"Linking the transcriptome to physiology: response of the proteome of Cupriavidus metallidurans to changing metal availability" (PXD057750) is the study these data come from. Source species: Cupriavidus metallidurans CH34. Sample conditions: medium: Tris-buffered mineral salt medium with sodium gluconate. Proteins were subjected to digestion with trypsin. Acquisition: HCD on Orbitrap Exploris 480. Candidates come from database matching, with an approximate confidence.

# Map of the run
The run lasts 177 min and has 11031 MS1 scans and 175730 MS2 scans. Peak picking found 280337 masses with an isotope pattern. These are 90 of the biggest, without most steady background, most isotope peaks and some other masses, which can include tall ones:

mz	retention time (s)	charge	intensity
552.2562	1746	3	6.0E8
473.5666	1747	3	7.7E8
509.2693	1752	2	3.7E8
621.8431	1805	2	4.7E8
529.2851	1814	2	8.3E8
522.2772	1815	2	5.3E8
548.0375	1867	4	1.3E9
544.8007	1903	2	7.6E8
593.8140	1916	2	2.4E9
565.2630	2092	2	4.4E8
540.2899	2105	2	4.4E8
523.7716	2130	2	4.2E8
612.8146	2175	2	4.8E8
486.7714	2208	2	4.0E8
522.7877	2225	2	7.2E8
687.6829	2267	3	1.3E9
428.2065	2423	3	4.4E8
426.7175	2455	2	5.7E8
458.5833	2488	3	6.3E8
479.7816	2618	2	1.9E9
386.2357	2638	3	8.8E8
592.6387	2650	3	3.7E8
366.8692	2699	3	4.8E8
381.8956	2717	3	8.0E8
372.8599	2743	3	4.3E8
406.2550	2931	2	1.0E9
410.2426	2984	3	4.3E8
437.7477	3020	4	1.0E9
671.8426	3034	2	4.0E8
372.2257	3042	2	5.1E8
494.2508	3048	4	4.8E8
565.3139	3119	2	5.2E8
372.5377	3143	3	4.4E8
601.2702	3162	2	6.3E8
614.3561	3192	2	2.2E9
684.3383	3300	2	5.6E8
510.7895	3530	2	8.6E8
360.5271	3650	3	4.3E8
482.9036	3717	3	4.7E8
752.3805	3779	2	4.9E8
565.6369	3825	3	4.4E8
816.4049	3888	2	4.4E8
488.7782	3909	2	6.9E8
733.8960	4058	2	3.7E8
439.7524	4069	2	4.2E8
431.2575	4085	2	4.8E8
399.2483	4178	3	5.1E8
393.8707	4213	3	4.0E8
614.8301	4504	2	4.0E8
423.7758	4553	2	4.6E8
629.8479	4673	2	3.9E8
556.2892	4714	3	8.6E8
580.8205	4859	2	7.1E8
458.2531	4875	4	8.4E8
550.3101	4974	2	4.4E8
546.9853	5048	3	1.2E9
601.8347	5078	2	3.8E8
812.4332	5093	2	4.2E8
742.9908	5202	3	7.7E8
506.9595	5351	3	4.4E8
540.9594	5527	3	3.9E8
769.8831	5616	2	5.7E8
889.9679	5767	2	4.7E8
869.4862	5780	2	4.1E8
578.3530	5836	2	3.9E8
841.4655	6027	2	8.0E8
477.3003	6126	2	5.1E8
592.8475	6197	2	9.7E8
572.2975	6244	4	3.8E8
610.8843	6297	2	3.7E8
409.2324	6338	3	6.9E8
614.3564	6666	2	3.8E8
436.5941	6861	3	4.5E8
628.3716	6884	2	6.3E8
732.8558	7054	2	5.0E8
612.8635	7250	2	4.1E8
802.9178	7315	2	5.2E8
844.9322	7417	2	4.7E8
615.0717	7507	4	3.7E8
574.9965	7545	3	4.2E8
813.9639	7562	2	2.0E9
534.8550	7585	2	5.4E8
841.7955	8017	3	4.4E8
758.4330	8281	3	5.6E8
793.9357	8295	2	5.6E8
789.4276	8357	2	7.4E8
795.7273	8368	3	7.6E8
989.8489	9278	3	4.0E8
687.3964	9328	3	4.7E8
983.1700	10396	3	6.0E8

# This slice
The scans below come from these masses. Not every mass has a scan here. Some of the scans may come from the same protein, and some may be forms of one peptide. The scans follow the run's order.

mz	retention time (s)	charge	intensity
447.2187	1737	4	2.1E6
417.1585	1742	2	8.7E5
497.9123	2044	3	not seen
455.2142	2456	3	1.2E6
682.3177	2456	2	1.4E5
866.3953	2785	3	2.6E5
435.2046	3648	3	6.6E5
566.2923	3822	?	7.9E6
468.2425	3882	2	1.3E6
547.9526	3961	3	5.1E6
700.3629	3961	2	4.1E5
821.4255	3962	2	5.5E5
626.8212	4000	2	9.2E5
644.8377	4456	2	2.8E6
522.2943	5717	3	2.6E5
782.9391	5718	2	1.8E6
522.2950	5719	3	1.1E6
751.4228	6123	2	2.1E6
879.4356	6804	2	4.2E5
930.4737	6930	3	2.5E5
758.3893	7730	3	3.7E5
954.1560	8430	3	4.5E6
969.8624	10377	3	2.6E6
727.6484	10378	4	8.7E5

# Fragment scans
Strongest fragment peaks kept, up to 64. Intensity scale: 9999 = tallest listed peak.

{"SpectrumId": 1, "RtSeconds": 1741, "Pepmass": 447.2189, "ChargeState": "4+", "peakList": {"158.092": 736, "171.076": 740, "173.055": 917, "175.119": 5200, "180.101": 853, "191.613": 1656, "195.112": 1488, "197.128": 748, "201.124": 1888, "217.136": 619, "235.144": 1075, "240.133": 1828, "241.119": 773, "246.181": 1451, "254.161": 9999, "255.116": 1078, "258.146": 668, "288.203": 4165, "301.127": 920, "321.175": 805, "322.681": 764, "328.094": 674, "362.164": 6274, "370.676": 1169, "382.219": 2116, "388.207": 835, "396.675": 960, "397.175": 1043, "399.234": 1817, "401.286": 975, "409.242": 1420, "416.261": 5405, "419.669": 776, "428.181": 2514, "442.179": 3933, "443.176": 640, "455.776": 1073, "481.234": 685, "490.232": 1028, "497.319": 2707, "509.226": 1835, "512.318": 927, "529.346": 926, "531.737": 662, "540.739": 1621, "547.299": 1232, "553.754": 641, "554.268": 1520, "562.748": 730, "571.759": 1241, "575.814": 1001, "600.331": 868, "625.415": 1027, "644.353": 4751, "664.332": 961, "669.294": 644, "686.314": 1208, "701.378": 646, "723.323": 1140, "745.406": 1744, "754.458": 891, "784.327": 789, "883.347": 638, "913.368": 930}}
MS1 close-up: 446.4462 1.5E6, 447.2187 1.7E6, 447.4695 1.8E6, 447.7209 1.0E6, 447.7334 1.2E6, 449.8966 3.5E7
Peak assignments:
| m/z | ion |
|---|---|
| 254.161 | b(2)+ |
| 416.261 | y(3)+ |
| 175.119 | y(1)+ |
| 644.353 | y(5)+ |
| 288.203 | y(2)+ |
| 382.219 | b(3)+ |
| 240.133 | internal EK-H2O |
| 399.234 | y(3)-NH3+ |
| 745.406 | y(6)+ |
| 191.613 | b(3)++ |
| 554.268 | b(5)+ |
| 571.759 | b(10)++ |
| 547.299 | y(4)+ |
| 913.368 | b(8)+ |
| 173.055 | internal GD |
| 784.327 | b(7)+ |
| 322.681 | y(5)++ |
| 158.092 | y(1)-NH3+ |
| 562.748 | b(10)-H2O++ |
| 258.146 | internal EK |
| 669.294 | b(6)+ |
Matches:
- RPQGDDDEKTPMQLR (99%)
Protein: RNA polymerase sigma-54 factor (rpoN, Q1LRN7)
Probable co-eluting peptide: IM(+15.99)TQMQEGVEKPRPK (4+, m/z 447.73): b(4)+ 490.232, y(4)+ 497.319, y(5)+ 625.415, y(6)+ 754.458

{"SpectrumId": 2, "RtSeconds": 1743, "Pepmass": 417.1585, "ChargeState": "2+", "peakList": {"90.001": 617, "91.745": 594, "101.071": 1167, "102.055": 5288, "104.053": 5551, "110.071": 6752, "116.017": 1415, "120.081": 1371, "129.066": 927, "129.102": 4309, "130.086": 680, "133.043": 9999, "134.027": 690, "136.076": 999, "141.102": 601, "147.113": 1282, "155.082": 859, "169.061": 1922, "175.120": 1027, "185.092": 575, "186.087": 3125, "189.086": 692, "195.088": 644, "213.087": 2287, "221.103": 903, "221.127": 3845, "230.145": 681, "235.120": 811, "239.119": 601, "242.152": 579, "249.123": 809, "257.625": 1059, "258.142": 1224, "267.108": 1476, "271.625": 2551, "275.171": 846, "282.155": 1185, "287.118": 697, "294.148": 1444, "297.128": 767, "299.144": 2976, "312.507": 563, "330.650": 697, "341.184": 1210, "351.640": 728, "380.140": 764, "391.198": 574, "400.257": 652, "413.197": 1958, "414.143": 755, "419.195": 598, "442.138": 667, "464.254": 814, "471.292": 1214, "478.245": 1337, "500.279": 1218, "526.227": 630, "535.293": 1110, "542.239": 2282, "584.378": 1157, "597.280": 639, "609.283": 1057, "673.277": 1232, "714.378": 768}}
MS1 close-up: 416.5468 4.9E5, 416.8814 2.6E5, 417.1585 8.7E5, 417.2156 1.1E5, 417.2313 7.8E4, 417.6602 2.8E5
Peak assignments: no ion series assigned
Matches: none found

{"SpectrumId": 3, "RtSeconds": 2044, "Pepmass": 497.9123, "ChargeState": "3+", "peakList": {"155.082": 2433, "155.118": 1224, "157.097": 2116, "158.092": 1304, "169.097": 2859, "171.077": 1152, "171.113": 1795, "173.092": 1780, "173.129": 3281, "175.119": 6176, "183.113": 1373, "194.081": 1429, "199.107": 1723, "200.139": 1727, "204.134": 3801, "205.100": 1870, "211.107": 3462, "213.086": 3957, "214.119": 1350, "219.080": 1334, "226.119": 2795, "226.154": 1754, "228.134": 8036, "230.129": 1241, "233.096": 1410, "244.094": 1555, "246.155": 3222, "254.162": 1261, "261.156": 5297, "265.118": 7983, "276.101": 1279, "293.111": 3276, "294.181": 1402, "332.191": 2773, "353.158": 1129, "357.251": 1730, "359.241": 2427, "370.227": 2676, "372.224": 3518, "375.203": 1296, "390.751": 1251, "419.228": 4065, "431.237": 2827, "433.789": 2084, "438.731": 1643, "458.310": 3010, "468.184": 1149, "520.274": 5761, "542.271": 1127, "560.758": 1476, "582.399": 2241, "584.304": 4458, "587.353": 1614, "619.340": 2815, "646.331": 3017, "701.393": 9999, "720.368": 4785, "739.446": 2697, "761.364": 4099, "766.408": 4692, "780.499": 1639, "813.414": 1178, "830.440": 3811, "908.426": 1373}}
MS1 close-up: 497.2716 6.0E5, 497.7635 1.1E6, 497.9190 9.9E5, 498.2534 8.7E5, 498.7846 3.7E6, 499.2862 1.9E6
Peak assignments:
| m/z | ion |
|---|---|
| 584.304 | b(6)+ |
| 761.364 | y(6)+ |
| 372.224 | b(4)+ |
| 646.331 | y(5)+ |
| 431.237 | y(3)+ |
| 200.139 | b(2)+ |
| 560.758 | y(9)++ |
| 294.181 | y(2)+ |
| 183.113 | b(2)-NH3+ |
| 908.426 | y(7)+ |
| 542.271 | y(4)-NH3+ |
Matches:
- KATAPDFDSQHFK (99%)
Protein: Flavin reductase-like, FMN-binding protein (Rmet_2646, Q1LK03)

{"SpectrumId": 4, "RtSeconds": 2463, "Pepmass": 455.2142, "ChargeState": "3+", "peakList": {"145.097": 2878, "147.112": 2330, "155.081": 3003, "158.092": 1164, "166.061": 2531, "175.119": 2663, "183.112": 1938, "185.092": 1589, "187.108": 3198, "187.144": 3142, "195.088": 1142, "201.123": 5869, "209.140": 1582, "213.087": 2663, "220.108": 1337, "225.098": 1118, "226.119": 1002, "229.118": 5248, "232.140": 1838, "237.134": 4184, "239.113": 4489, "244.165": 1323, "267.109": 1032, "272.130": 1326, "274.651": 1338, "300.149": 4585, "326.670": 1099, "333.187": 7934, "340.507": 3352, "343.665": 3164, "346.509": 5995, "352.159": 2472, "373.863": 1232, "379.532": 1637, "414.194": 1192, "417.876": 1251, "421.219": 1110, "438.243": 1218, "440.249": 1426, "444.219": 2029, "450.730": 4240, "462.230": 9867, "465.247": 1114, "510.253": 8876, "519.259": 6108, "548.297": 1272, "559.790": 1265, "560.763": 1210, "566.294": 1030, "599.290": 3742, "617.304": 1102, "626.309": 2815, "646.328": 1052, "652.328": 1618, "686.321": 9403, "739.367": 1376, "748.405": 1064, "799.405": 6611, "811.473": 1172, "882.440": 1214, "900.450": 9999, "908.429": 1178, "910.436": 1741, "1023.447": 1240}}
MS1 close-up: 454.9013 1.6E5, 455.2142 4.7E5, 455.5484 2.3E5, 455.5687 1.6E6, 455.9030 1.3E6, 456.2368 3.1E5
Relative to scan 3, the neutral mass is about 128.09 Da lighter. Shared peaks include that scan's y(5)+, y(7)+ and y(9)++.
Peak assignments:
| m/z | ion |
|---|---|
| 155.081 | b(2)-H2O+ |
| 145.097 | a(2)+ |
| 147.112 | y(1)+ |
| 1023.447 | y(8)+ |
| 560.763 | y(9)++ |
| 908.429 | y(7)+ |
| 646.328 | y(5)+ |
| 226.119 | b(3)-H2O+ |
Matches:
- ATAPDFDSQHFK (90%)
Protein: Flavin reductase-like, FMN-binding protein (Rmet_2646, Q1LK03)

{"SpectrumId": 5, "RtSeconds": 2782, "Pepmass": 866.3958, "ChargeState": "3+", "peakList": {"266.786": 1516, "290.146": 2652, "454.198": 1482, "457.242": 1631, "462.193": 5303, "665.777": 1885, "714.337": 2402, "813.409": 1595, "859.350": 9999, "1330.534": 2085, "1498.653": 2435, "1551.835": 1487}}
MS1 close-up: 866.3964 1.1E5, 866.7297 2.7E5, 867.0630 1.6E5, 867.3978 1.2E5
Peak assignments:
| m/z | ion |
|---|---|
| 859.350 | y(8)+ |
| 462.193 | y(4)+ |
| 290.146 | y(2)+ |
| 1498.653 | y(15)+ |
| 714.337 | b(8)+ |
| 1330.534 | y(13)+ |
| 665.777 | y(13)++ |
| 813.409 | b(9)+ |
Matches:
- VAADGSVNVQSAPAPASSEPQGN(+0.98)GDDR (90%)
Protein: RNA polymerase sigma-54 factor (rpoN, Q1LRN7)

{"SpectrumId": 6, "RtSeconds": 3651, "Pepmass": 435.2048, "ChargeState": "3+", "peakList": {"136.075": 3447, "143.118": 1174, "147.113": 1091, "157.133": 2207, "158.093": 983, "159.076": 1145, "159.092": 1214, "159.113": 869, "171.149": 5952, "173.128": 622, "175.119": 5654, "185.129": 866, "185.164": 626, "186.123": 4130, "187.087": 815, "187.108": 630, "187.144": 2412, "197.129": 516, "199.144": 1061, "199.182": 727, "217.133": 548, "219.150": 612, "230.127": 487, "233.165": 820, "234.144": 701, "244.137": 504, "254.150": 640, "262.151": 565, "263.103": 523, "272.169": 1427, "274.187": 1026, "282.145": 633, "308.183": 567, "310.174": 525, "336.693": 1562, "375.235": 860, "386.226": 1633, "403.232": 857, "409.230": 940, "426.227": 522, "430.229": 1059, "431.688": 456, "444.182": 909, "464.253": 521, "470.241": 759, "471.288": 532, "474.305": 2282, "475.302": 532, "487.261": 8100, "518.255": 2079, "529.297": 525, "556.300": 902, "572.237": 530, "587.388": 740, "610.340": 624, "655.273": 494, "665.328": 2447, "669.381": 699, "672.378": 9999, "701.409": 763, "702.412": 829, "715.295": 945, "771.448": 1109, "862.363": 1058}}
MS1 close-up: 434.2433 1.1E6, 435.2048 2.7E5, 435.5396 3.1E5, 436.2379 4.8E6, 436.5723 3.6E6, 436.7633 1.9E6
Peak assignments:
| m/z | ion |
|---|---|
| 175.119 | y(1)+ |
| 157.133 | a(2)+ |
| 159.092 | imm W |
| 862.363 | y(6)+ |
| 158.093 | y(1)-NH3+ |
| 715.295 | y(5)+ |
| 185.129 | b(2)+ |
| 431.688 | y(6)++ |
Matches:
- ALAWFEC(+57.02)HNR (65%)
Protein: Flavin reductase-like, FMN-binding protein (Rmet_2646, Q1LK03), if the peptide is right

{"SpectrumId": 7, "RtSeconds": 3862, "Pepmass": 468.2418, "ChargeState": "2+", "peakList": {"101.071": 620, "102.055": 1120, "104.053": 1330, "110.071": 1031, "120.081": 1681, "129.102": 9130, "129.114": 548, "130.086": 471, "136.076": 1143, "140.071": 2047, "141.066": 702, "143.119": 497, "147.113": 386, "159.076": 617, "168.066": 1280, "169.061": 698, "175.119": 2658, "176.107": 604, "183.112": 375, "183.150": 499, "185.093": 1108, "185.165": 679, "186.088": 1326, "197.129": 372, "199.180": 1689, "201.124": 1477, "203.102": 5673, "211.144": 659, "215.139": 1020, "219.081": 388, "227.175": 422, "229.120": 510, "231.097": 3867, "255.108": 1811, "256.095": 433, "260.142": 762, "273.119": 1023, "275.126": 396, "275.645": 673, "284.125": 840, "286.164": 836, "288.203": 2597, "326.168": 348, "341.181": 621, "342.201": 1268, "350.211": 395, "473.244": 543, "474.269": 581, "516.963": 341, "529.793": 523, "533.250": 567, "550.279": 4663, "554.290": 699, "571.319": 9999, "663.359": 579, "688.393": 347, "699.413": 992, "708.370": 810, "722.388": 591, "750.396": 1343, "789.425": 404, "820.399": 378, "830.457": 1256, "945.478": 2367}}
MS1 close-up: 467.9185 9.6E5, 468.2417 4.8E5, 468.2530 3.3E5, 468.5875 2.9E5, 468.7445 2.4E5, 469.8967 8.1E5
Peak assignments:
| m/z | ion |
|---|---|
| 550.279 | y(4)+ |
| 175.119 | y(1)+ |
| 255.108 | b(3)-H2O+ |
| 120.081 | imm F |
| 750.396 | y(6)+ |
| 104.053 | imm M |
| 186.088 | b(2)+ |
| 273.119 | b(3)+ |
| 169.061 | b(2)-NH3+ |
| 275.645 | y(4)++ |
| 663.359 | y(5)+ |
| 533.250 | y(4)-NH3+ |
| 129.114 | imm R |
| 256.095 | b(3)-NH3+ |
Matches:
- ANSLPMFR (65%)
Protein: Flavin reductase-like, FMN-binding protein (Rmet_2646, Q1LK03), if the peptide is right
Probable co-eluting peptide: TEIIDMKPGEIR (3+, m/z 467.92): b(2)+ 231.097, y(2)+ 288.203, y(4)+ 474.269, y(5)+ 571.319, y(6)+ 699.413, y(7)+ 830.457, y(8)+ 945.478

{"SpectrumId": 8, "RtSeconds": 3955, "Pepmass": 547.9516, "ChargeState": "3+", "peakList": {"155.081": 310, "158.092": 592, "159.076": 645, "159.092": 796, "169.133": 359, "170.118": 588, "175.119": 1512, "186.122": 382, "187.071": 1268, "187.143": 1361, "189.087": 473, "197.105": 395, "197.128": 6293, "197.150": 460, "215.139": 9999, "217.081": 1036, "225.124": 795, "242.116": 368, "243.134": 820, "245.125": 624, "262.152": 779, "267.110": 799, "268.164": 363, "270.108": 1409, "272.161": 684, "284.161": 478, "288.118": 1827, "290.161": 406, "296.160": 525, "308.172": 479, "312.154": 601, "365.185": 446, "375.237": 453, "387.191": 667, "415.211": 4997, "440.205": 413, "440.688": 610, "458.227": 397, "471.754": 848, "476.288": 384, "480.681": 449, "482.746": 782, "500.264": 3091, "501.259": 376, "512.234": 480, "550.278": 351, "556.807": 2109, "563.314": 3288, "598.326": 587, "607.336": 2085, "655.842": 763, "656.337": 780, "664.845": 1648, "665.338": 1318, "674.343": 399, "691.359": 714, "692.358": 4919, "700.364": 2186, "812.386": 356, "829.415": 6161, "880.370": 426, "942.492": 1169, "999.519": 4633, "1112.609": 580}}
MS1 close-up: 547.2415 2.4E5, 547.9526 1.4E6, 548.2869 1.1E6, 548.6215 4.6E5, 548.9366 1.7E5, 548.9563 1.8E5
Peak assignments:
| m/z | ion |
|---|---|
| 215.139 | a(2)+ |
| 829.415 | y(7)+ |
| 415.211 | y(7)++ |
| 692.358 | y(6)+ |
| 999.519 | y(9)+ |
| 563.314 | y(5)+ |
| 500.264 | y(9)++ |
| 556.807 | y(10)++ |
| 607.336 | y(11)++ |
| 288.118 | internal ADT |
| 664.845 | y(12)++ |
| 175.119 | y(1)+ |
| 270.108 | internal ADT-H2O |
| 187.071 | internal AD |
| 942.492 | y(8)+ |
| 217.081 | internal DT |
| 471.754 | y(8)++ |
| 243.134 | b(2)+ |
| 267.110 | internal HE |
| 225.124 | b(2)-H2O+ |
| 656.337 | y(12)-NH3++ |
| 262.152 | y(2)+ |
| 655.842 | y(12)-H2O++ |
| 691.359 | y(13)-H2O++ |
| 272.161 | internal TLG |
| 387.191 | internal DTLG |
| 159.076 | internal AD-CO |
| 245.125 | y(2)-NH3+ |
| 158.092 | y(1)-NH3+ |
| 598.326 | y(11)-H2O++ |
| 1112.609 | y(10)+ |
| 296.160 | b(3)-H2O+ |
| 512.234 | b(5)-H2O+ |
| 308.172 | internal GLH |
| 189.087 | internal ST |
| 375.237 | y(3)+ |
| 674.343 | y(6)-H2O+ |
| 476.288 | y(4)+ |
| 812.386 | y(7)-NH3+ |
Matches:
- EIADTLGLHESTISR (99%)
Protein: RNA polymerase sigma-54 factor (rpoN, Q1LRN7)

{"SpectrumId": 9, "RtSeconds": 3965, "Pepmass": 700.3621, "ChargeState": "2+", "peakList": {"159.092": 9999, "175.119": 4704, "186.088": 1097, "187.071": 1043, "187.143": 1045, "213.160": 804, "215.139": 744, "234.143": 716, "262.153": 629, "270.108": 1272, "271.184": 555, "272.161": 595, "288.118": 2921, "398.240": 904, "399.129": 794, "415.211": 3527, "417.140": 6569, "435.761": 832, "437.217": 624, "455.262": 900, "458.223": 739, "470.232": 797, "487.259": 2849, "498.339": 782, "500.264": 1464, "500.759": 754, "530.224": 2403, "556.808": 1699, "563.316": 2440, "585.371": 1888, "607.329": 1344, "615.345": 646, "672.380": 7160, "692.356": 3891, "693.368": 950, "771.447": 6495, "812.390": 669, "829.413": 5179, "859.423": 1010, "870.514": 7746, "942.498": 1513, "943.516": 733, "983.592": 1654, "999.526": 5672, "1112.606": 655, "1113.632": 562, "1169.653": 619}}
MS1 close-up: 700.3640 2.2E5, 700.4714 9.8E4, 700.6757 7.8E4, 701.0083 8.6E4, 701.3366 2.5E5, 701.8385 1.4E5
Against scan 8, the neutral mass is about 242.12 Da lighter. The two peak together, so the shorter may have broken off the longer in the ion source. Shared peaks include scan 8's y(7)+, y(7)++, y(8)+, y(9)+, y(9)++, y(10)+, y(10)++ and y(11)++.
Peak assignments:
| m/z | ion |
|---|---|
| 999.526 | y(9)+ |
| 829.413 | y(7)+ |
| 175.119 | y(1)+ |
| 692.356 | y(6)+ |
| 415.211 | y(7)++ |
| 288.118 | b(3)+ |
| 563.316 | y(5)+ |
| 556.808 | y(10)++ |
| 942.498 | y(8)+ |
| 500.264 | y(9)++ |
| 607.329 | y(11)++ |
| 270.108 | b(3)-H2O+ |
| 187.071 | b(2)+ |
| 458.223 | b(5)+ |
| 812.390 | y(7)-NH3+ |
| 1112.606 | y(10)+ |
| 262.153 | y(2)+ |
| 437.217 | internal GLHE |
| 272.161 | internal TLG |
Matches:
- ADTLGLHESTISR (99%)
Protein: RNA polymerase sigma-54 factor (rpoN, Q1LRN7)

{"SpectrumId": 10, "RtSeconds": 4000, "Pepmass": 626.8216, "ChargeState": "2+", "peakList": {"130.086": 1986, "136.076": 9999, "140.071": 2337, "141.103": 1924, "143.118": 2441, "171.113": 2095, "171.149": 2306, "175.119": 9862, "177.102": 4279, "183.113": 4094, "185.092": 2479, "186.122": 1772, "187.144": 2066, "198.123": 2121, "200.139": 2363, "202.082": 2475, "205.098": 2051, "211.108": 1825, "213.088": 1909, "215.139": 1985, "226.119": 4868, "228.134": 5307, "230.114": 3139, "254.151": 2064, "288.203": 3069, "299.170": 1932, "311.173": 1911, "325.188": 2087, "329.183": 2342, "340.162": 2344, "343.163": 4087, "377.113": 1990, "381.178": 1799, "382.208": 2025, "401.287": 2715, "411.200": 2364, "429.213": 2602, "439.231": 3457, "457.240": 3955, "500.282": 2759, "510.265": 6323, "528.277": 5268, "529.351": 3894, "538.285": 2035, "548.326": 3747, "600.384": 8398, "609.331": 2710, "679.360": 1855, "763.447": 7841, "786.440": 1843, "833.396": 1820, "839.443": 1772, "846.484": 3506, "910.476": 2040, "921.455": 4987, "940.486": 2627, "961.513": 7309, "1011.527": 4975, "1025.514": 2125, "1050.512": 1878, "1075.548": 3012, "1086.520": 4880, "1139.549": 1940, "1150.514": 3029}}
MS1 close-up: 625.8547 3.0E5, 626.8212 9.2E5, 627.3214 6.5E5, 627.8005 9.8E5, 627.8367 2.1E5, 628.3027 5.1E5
Peak assignments:
| m/z | ion |
|---|---|
| 136.076 | imm Y |
| 175.119 | y(1)+ |
| 600.384 | y(5)+ |
| 763.447 | y(6)+ |
| 961.513 | y(8)-CH4SO+ |
| 228.134 | b(2)+ |
| 343.163 | b(3)+ |
| 529.351 | y(4)+ |
| 846.484 | y(7)-CH4SO+ |
| 288.203 | y(2)+ |
| 1075.548 | y(9)-CH4SO+ |
| 401.287 | y(3)+ |
| 200.139 | a(2)+ |
| 1025.514 | y(8)+ |
| 910.476 | y(7)+ |
| 377.113 | internal NDM(+15.99) |
| 1139.549 | y(9)+ |
| 211.108 | b(2)-NH3+ |
Matches:
- INDM(+15.99)YAQILR (99%)
Protein: RNA polymerase sigma-54 factor (rpoN, Q1LRN7)

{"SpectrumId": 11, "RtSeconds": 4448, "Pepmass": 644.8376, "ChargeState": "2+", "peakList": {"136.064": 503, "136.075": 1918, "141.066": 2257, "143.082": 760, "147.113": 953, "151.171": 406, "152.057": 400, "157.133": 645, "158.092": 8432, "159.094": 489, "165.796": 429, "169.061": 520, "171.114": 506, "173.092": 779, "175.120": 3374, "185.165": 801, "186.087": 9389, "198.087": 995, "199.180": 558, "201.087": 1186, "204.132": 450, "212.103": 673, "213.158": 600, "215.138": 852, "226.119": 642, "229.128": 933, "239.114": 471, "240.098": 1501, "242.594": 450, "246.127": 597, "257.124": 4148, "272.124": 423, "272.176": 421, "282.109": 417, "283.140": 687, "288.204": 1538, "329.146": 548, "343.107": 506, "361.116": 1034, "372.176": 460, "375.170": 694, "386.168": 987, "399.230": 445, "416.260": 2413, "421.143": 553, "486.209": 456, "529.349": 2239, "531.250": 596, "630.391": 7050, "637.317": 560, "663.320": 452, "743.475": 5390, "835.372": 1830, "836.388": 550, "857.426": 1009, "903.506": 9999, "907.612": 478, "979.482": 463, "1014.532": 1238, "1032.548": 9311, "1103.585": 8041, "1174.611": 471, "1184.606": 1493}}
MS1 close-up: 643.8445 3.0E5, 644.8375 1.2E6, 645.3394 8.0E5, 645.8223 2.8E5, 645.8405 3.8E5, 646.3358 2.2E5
Peak assignments:
| m/z | ion |
|---|---|
| 903.506 | y(7)+ |
| 186.087 | b(2)+ |
| 1032.548 | y(8)+ |
| 158.092 | a(2)+ |
| 1103.585 | y(9)+ |
| 630.391 | y(5)+ |
| 743.475 | y(6)+ |
| 257.124 | b(3)+ |
| 175.120 | y(1)+ |
| 416.260 | y(3)+ |
| 529.349 | y(4)+ |
| 288.204 | y(2)+ |
| 240.098 | b(3)-NH3+ |
| 1014.532 | y(8)-H2O+ |
| 201.087 | internal AE |
| 361.116 | internal AEC(+57.02) |
| 386.168 | b(4)+ |
| 229.128 | a(3)+ |
| 215.138 | internal LT |
| 173.092 | internal AE-CO |
| 143.082 | internal AA |
| 375.170 | internal C(+57.02)LT |
| 169.061 | b(2)-NH3+ |
| 343.107 | internal AEC(+57.02)-H2O |
| 159.094 | a(2)+ isotope |
| 1174.611 | y(10)+ |
| 239.114 | b(3)-H2O+ |
| 399.230 | y(3)-NH3+ |
| 272.124 | internal AAE |
Matches:
- NAAEC(+57.02)LTLQLR (99%)
Protein: RNA polymerase sigma-54 factor (rpoN, Q1LRN7)

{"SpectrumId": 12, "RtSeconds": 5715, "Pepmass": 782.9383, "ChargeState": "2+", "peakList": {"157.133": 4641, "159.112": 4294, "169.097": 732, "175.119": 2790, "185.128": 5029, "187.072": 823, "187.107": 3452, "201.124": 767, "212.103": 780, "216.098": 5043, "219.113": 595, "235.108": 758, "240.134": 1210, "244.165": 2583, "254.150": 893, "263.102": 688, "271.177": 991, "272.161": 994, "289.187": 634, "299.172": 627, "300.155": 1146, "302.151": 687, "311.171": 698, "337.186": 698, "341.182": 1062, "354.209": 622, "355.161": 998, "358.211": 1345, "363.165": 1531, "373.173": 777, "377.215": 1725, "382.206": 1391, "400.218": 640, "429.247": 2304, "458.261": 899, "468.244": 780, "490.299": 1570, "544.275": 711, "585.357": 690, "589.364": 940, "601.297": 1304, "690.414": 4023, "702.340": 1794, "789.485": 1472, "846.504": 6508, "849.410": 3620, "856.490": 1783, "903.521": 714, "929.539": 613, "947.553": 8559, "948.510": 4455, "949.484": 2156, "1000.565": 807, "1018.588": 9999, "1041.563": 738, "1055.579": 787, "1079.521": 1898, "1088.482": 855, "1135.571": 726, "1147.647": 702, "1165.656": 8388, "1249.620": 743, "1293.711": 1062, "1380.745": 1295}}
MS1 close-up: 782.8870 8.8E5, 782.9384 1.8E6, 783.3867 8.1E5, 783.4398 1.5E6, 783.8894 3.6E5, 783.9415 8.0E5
Peak assignments:
| m/z | ion |
|---|---|
| 1018.588 | y(10)+ |
| 947.553 | y(9)+ |
| 1165.656 | y(11)+ |
| 846.504 | y(8)+ |
| 216.098 | internal SQ |
| 185.128 | b(2)+ |
| 157.133 | a(2)+ |
| 690.414 | y(6)+ |
| 175.119 | y(1)+ |
| 244.165 | a(3)+ |
| 702.340 | b(7)-NH3+ |
| 377.215 | y(3)+ |
| 490.299 | y(4)+ |
| 363.165 | internal SQF |
| 789.485 | y(7)+ |
| 382.206 | b(4)-H2O+ |
| 601.297 | b(6)-NH3+ |
| 1380.745 | y(13)+ |
| 1293.711 | y(12)+ |
| 272.161 | b(3)+ |
| 589.364 | y(5)+ |
| 254.150 | b(3)-H2O+ |
| 201.124 | internal LS |
| 1147.647 | y(11)-H2O+ |
| 400.218 | b(4)+ |
| 929.539 | y(9)-H2O+ |
| 219.113 | internal FA |
Matches:
- ALSQFATGVTVITTR (99%)
Protein: Flavin reductase-like, FMN-binding protein (Rmet_2646, Q1LK03)

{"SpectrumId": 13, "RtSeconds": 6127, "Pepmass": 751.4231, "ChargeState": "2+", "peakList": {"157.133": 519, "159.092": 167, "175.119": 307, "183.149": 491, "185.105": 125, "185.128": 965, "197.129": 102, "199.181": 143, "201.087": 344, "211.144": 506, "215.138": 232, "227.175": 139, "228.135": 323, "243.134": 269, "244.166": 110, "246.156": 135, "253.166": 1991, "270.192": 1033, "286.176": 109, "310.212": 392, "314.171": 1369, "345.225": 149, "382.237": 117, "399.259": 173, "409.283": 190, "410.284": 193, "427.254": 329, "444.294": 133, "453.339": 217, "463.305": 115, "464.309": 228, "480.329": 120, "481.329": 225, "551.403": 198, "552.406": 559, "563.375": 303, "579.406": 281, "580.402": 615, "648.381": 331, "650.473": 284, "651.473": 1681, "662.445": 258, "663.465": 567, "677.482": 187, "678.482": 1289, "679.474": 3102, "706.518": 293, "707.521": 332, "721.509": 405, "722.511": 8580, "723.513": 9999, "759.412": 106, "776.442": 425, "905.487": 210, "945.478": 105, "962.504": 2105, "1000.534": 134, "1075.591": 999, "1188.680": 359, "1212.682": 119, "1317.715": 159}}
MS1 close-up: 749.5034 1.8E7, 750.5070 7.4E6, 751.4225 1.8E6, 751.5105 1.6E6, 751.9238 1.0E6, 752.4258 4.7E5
Peak assignments:
| m/z | ion |
|---|---|
| 962.504 | y(9)+ |
| 314.171 | b(3)+ |
| 1075.591 | y(10)+ |
| 185.128 | b(2)+ |
| 157.133 | a(2)+ |
| 776.442 | y(7)+ |
| 1188.680 | y(11)+ |
| 648.381 | y(6)+ |
| 427.254 | b(4)+ |
| 175.119 | y(1)+ |
| 905.487 | y(8)+ |
| 399.259 | a(4)+ |
| 1317.715 | y(12)+ |
| 345.225 | y(3)+ |
| 246.156 | y(2)+ |
| 444.294 | y(4)+ |
| 286.176 | a(3)+ |
| 759.412 | y(7)-NH3+ |
| 945.478 | y(9)-NH3+ |
Matches:
- IAELLGEQGFVVAR (99%)
Protein: RNA polymerase sigma-54 factor (rpoN, Q1LRN7)

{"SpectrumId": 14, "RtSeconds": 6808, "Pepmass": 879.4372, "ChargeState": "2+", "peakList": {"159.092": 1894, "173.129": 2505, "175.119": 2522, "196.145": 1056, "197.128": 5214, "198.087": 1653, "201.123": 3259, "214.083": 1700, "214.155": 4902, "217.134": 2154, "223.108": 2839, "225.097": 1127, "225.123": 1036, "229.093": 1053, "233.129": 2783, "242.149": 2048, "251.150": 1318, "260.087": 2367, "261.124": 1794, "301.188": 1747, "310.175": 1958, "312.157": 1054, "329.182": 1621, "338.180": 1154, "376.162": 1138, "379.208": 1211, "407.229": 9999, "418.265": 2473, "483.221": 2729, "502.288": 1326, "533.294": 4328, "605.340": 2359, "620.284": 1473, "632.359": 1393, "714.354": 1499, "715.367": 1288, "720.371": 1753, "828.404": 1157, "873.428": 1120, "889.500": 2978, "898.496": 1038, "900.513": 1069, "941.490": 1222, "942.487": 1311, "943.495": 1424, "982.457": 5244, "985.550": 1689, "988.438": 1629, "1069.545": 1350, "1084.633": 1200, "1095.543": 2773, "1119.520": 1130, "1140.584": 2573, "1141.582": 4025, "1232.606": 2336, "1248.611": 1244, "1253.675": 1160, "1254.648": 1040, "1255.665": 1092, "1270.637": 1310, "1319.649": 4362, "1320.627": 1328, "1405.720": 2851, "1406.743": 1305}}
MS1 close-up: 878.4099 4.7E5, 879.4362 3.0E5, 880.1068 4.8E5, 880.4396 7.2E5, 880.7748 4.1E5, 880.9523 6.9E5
Peak assignments:
| m/z | ion |
|---|---|
| 1141.582 | b(11)+ |
| 1140.584 | y(10)+ |
| 175.119 | y(1)+ |
| 159.092 | imm W |
| 720.371 | y(12)++ |
| 214.083 | b(3)-H2O+ |
| 714.354 | y(6)+ |
| 943.495 | y(8)+ 2nd isotope |
| 1069.545 | y(9)+ |
| 502.288 | y(4)+ |
| 942.487 | y(8)+ isotope |
| 941.490 | y(8)+ |
| 1253.675 | y(11)+ |
| 828.404 | y(7)+ |
Matches:
- SGSSWIAQLNPDVMPR (99%)
Protein: RNA polymerase sigma-54 factor (rpoN, Q1LRN7)

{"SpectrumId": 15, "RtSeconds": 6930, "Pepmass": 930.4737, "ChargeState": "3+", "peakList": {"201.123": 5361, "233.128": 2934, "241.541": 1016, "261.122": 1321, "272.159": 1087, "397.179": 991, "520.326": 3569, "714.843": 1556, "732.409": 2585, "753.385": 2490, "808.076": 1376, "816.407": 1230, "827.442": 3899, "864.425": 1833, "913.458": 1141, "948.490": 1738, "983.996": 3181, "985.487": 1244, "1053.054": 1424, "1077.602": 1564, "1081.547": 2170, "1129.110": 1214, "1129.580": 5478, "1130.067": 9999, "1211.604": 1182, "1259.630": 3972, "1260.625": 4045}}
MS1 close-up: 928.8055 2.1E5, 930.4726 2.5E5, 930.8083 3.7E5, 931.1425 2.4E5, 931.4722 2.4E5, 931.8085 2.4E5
Peak assignments:
| m/z | ion |
|---|---|
| 1129.580 | y(20)++ |
| 201.123 | b(2)+ |
| 1259.630 | y(22)++ |
| 520.326 | y(4)+ |
| 983.996 | y(17)++ |
| 233.128 | internal PY-CO |
| 732.409 | y(6)+ |
| 948.490 | y(16)++ |
| 1077.602 | y(9)+ |
| 261.122 | internal PY |
| 272.159 | b(3)+ |
Matches:
- SLAPYPGHAYSRPEADFVVPDVFVR (90%)
Protein: RNA polymerase sigma-54 factor (rpoN, Q1LRN7)

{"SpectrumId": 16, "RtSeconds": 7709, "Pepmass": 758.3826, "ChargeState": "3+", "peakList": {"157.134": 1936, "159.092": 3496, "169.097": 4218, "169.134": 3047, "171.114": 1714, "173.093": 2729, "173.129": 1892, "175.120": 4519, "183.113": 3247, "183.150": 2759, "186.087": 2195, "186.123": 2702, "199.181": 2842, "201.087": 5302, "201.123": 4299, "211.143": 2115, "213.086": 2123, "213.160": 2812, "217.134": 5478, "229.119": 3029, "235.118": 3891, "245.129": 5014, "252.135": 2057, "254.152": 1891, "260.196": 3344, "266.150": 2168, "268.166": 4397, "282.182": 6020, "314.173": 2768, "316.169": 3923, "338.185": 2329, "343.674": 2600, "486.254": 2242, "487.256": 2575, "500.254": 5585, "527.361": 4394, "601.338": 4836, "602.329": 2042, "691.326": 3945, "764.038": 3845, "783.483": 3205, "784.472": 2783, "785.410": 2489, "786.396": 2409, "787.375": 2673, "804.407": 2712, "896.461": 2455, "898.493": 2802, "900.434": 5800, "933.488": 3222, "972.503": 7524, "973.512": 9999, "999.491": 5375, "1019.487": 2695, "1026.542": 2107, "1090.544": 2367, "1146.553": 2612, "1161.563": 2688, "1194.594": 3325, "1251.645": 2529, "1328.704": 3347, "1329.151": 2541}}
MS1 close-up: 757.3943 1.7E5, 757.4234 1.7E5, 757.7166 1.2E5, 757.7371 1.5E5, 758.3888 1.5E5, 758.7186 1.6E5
Peak assignments:
| m/z | ion |
|---|---|
| 900.434 | b(8)+ |
| 500.254 | b(9)++ |
| 999.491 | b(9)+ |
| 175.120 | y(1)+ |
| 691.326 | y(5)+ |
| 804.407 | y(6)+ |
| 1019.487 | y(8)+ |
| 1161.563 | y(10)+ |
| 787.375 | y(6)-NH3+ |
| 786.396 | y(6)-H2O+ |
| 1090.544 | y(9)+ |
Matches:
- DGSHYIINVLAASQLDLC(+57.02)QR (90%)
Protein: Flavin reductase-like, FMN-binding protein (Rmet_2646, Q1LK03)

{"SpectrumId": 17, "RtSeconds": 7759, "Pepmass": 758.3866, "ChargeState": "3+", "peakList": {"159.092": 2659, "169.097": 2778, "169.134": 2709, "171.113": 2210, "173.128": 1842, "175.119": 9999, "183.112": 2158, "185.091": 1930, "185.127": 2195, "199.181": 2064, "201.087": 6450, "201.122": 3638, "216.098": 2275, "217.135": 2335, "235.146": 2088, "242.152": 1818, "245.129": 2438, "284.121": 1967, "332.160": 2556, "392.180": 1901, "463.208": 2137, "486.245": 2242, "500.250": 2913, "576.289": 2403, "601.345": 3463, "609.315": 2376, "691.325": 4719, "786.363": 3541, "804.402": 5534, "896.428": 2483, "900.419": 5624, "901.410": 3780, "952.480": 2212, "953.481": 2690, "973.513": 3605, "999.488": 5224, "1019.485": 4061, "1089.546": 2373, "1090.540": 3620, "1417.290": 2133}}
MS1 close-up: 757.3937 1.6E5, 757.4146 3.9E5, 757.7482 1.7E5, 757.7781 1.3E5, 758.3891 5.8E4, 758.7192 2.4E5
The same precursor as scan 16. The peaks in common include scan 16's b(8)+, b(9)+, b(9)++, y(1)+, y(5)+, y(6)+, y(8)+ and y(9)+.
Peak assignments:
| m/z | ion |
|---|---|
| 175.119 | y(1)+ |
| 900.419 | b(8)+ |
| 804.402 | y(6)+ |
| 999.488 | b(9)+ |
| 691.325 | y(5)+ |
| 1019.485 | y(8)+ |
| 1090.540 | y(9)+ |
| 786.363 | b(7)+ |
| 500.250 | b(9)++ |
| 576.289 | y(4)+ |
| 463.208 | y(3)+ |
Matches:
- DGSHYIINVLAASQLDLC(+57.02)QR (99%)
Protein: Flavin reductase-like, FMN-binding protein (Rmet_2646, Q1LK03)

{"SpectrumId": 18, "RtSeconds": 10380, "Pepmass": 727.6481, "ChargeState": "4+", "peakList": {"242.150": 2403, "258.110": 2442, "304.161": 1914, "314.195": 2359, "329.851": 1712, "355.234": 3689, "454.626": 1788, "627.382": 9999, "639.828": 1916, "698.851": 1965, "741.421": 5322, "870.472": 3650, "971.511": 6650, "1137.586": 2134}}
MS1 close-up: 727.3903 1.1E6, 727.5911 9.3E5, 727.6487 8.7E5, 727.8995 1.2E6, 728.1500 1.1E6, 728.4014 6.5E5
Peak assignments:
| m/z | ion |
|---|---|
| 627.382 | y(5)+ |
| 971.511 | y(8)+ |
| 741.421 | y(6)+ |
| 355.234 | b(3)+ |
| 870.472 | y(7)+ |
| 258.110 | internal QE |
| 242.150 | internal LQ |
| 314.195 | y(5)++ |
| 304.161 | y(2)+ |
Matches:
- LLQLSTLELQQEVEQALTENPLLER (90%)
Protein: RNA polymerase sigma-54 factor (rpoN, Q1LRN7)

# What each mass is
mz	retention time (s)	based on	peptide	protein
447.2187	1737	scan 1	RPQGDDDEKTPMQLR	rpoN
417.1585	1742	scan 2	unknown	-
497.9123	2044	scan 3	KATAPDFDSQHFK	Flavin reductase-like, FMN-binding protein (Q1LK03)
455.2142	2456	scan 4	ATAPDFDSQHFK	Flavin reductase-like, FMN-binding protein (Q1LK03)
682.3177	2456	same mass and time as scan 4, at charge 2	ATAPDFDSQHFK	Flavin reductase-like, FMN-binding protein (Q1LK03)
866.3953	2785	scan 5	VAADGSVNVQSAPAPASSEPQGN(+0.98)GDDR	rpoN
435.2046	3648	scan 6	ALAWFEC(+57.02)HNR (uncertain)	Flavin reductase-like, FMN-binding protein (Q1LK03), if the peptide is right
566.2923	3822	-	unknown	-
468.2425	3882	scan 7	ANSLPMFR (uncertain)	Flavin reductase-like, FMN-binding protein (Q1LK03), if the peptide is right
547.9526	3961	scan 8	EIADTLGLHESTISR	rpoN
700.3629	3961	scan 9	ADTLGLHESTISR	rpoN
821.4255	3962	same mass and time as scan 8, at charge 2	EIADTLGLHESTISR	rpoN
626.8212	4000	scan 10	INDM(+15.99)YAQILR	rpoN
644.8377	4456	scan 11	NAAEC(+57.02)LTLQLR	rpoN
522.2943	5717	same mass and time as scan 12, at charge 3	ALSQFATGVTVITTR	Flavin reductase-like, FMN-binding protein (Q1LK03)
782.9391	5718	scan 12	ALSQFATGVTVITTR	Flavin reductase-like, FMN-binding protein (Q1LK03)
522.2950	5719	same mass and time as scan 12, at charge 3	ALSQFATGVTVITTR	Flavin reductase-like, FMN-binding protein (Q1LK03)
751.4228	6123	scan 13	IAELLGEQGFVVAR	rpoN
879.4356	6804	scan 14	SGSSWIAQLNPDVMPR	rpoN
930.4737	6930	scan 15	SLAPYPGHAYSRPEADFVVPDVFVR	rpoN
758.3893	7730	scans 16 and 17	DGSHYIINVLAASQLDLC(+57.02)QR	Flavin reductase-like, FMN-binding protein (Q1LK03)
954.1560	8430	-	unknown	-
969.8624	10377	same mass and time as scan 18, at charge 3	LLQLSTLELQQEVEQALTENPLLER	rpoN
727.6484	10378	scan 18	LLQLSTLELQQEVEQALTENPLLER	rpoN

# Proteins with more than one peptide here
- Scans 1, 5, 8, 9, 10, 11, 13, 14, 15 and 18: 10 peptides of RNA polymerase sigma-54 factor (rpoN, Q1LRN7). These scans cover residues 25-49, 60-86, 117-131, 212-222, 271-295, 297-312, 315-324, 385-399 and 458-471 of its 492 residues.
- Scans 3, 4, 12, 16 and 17: 4 peptides of Flavin reductase-like, FMN-binding protein (Rmet_2646, Q1LK03). These scans cover residues 32-44, 46-60 and 106-125 of its 204 residues. Scans 6 and 7 may belong here too.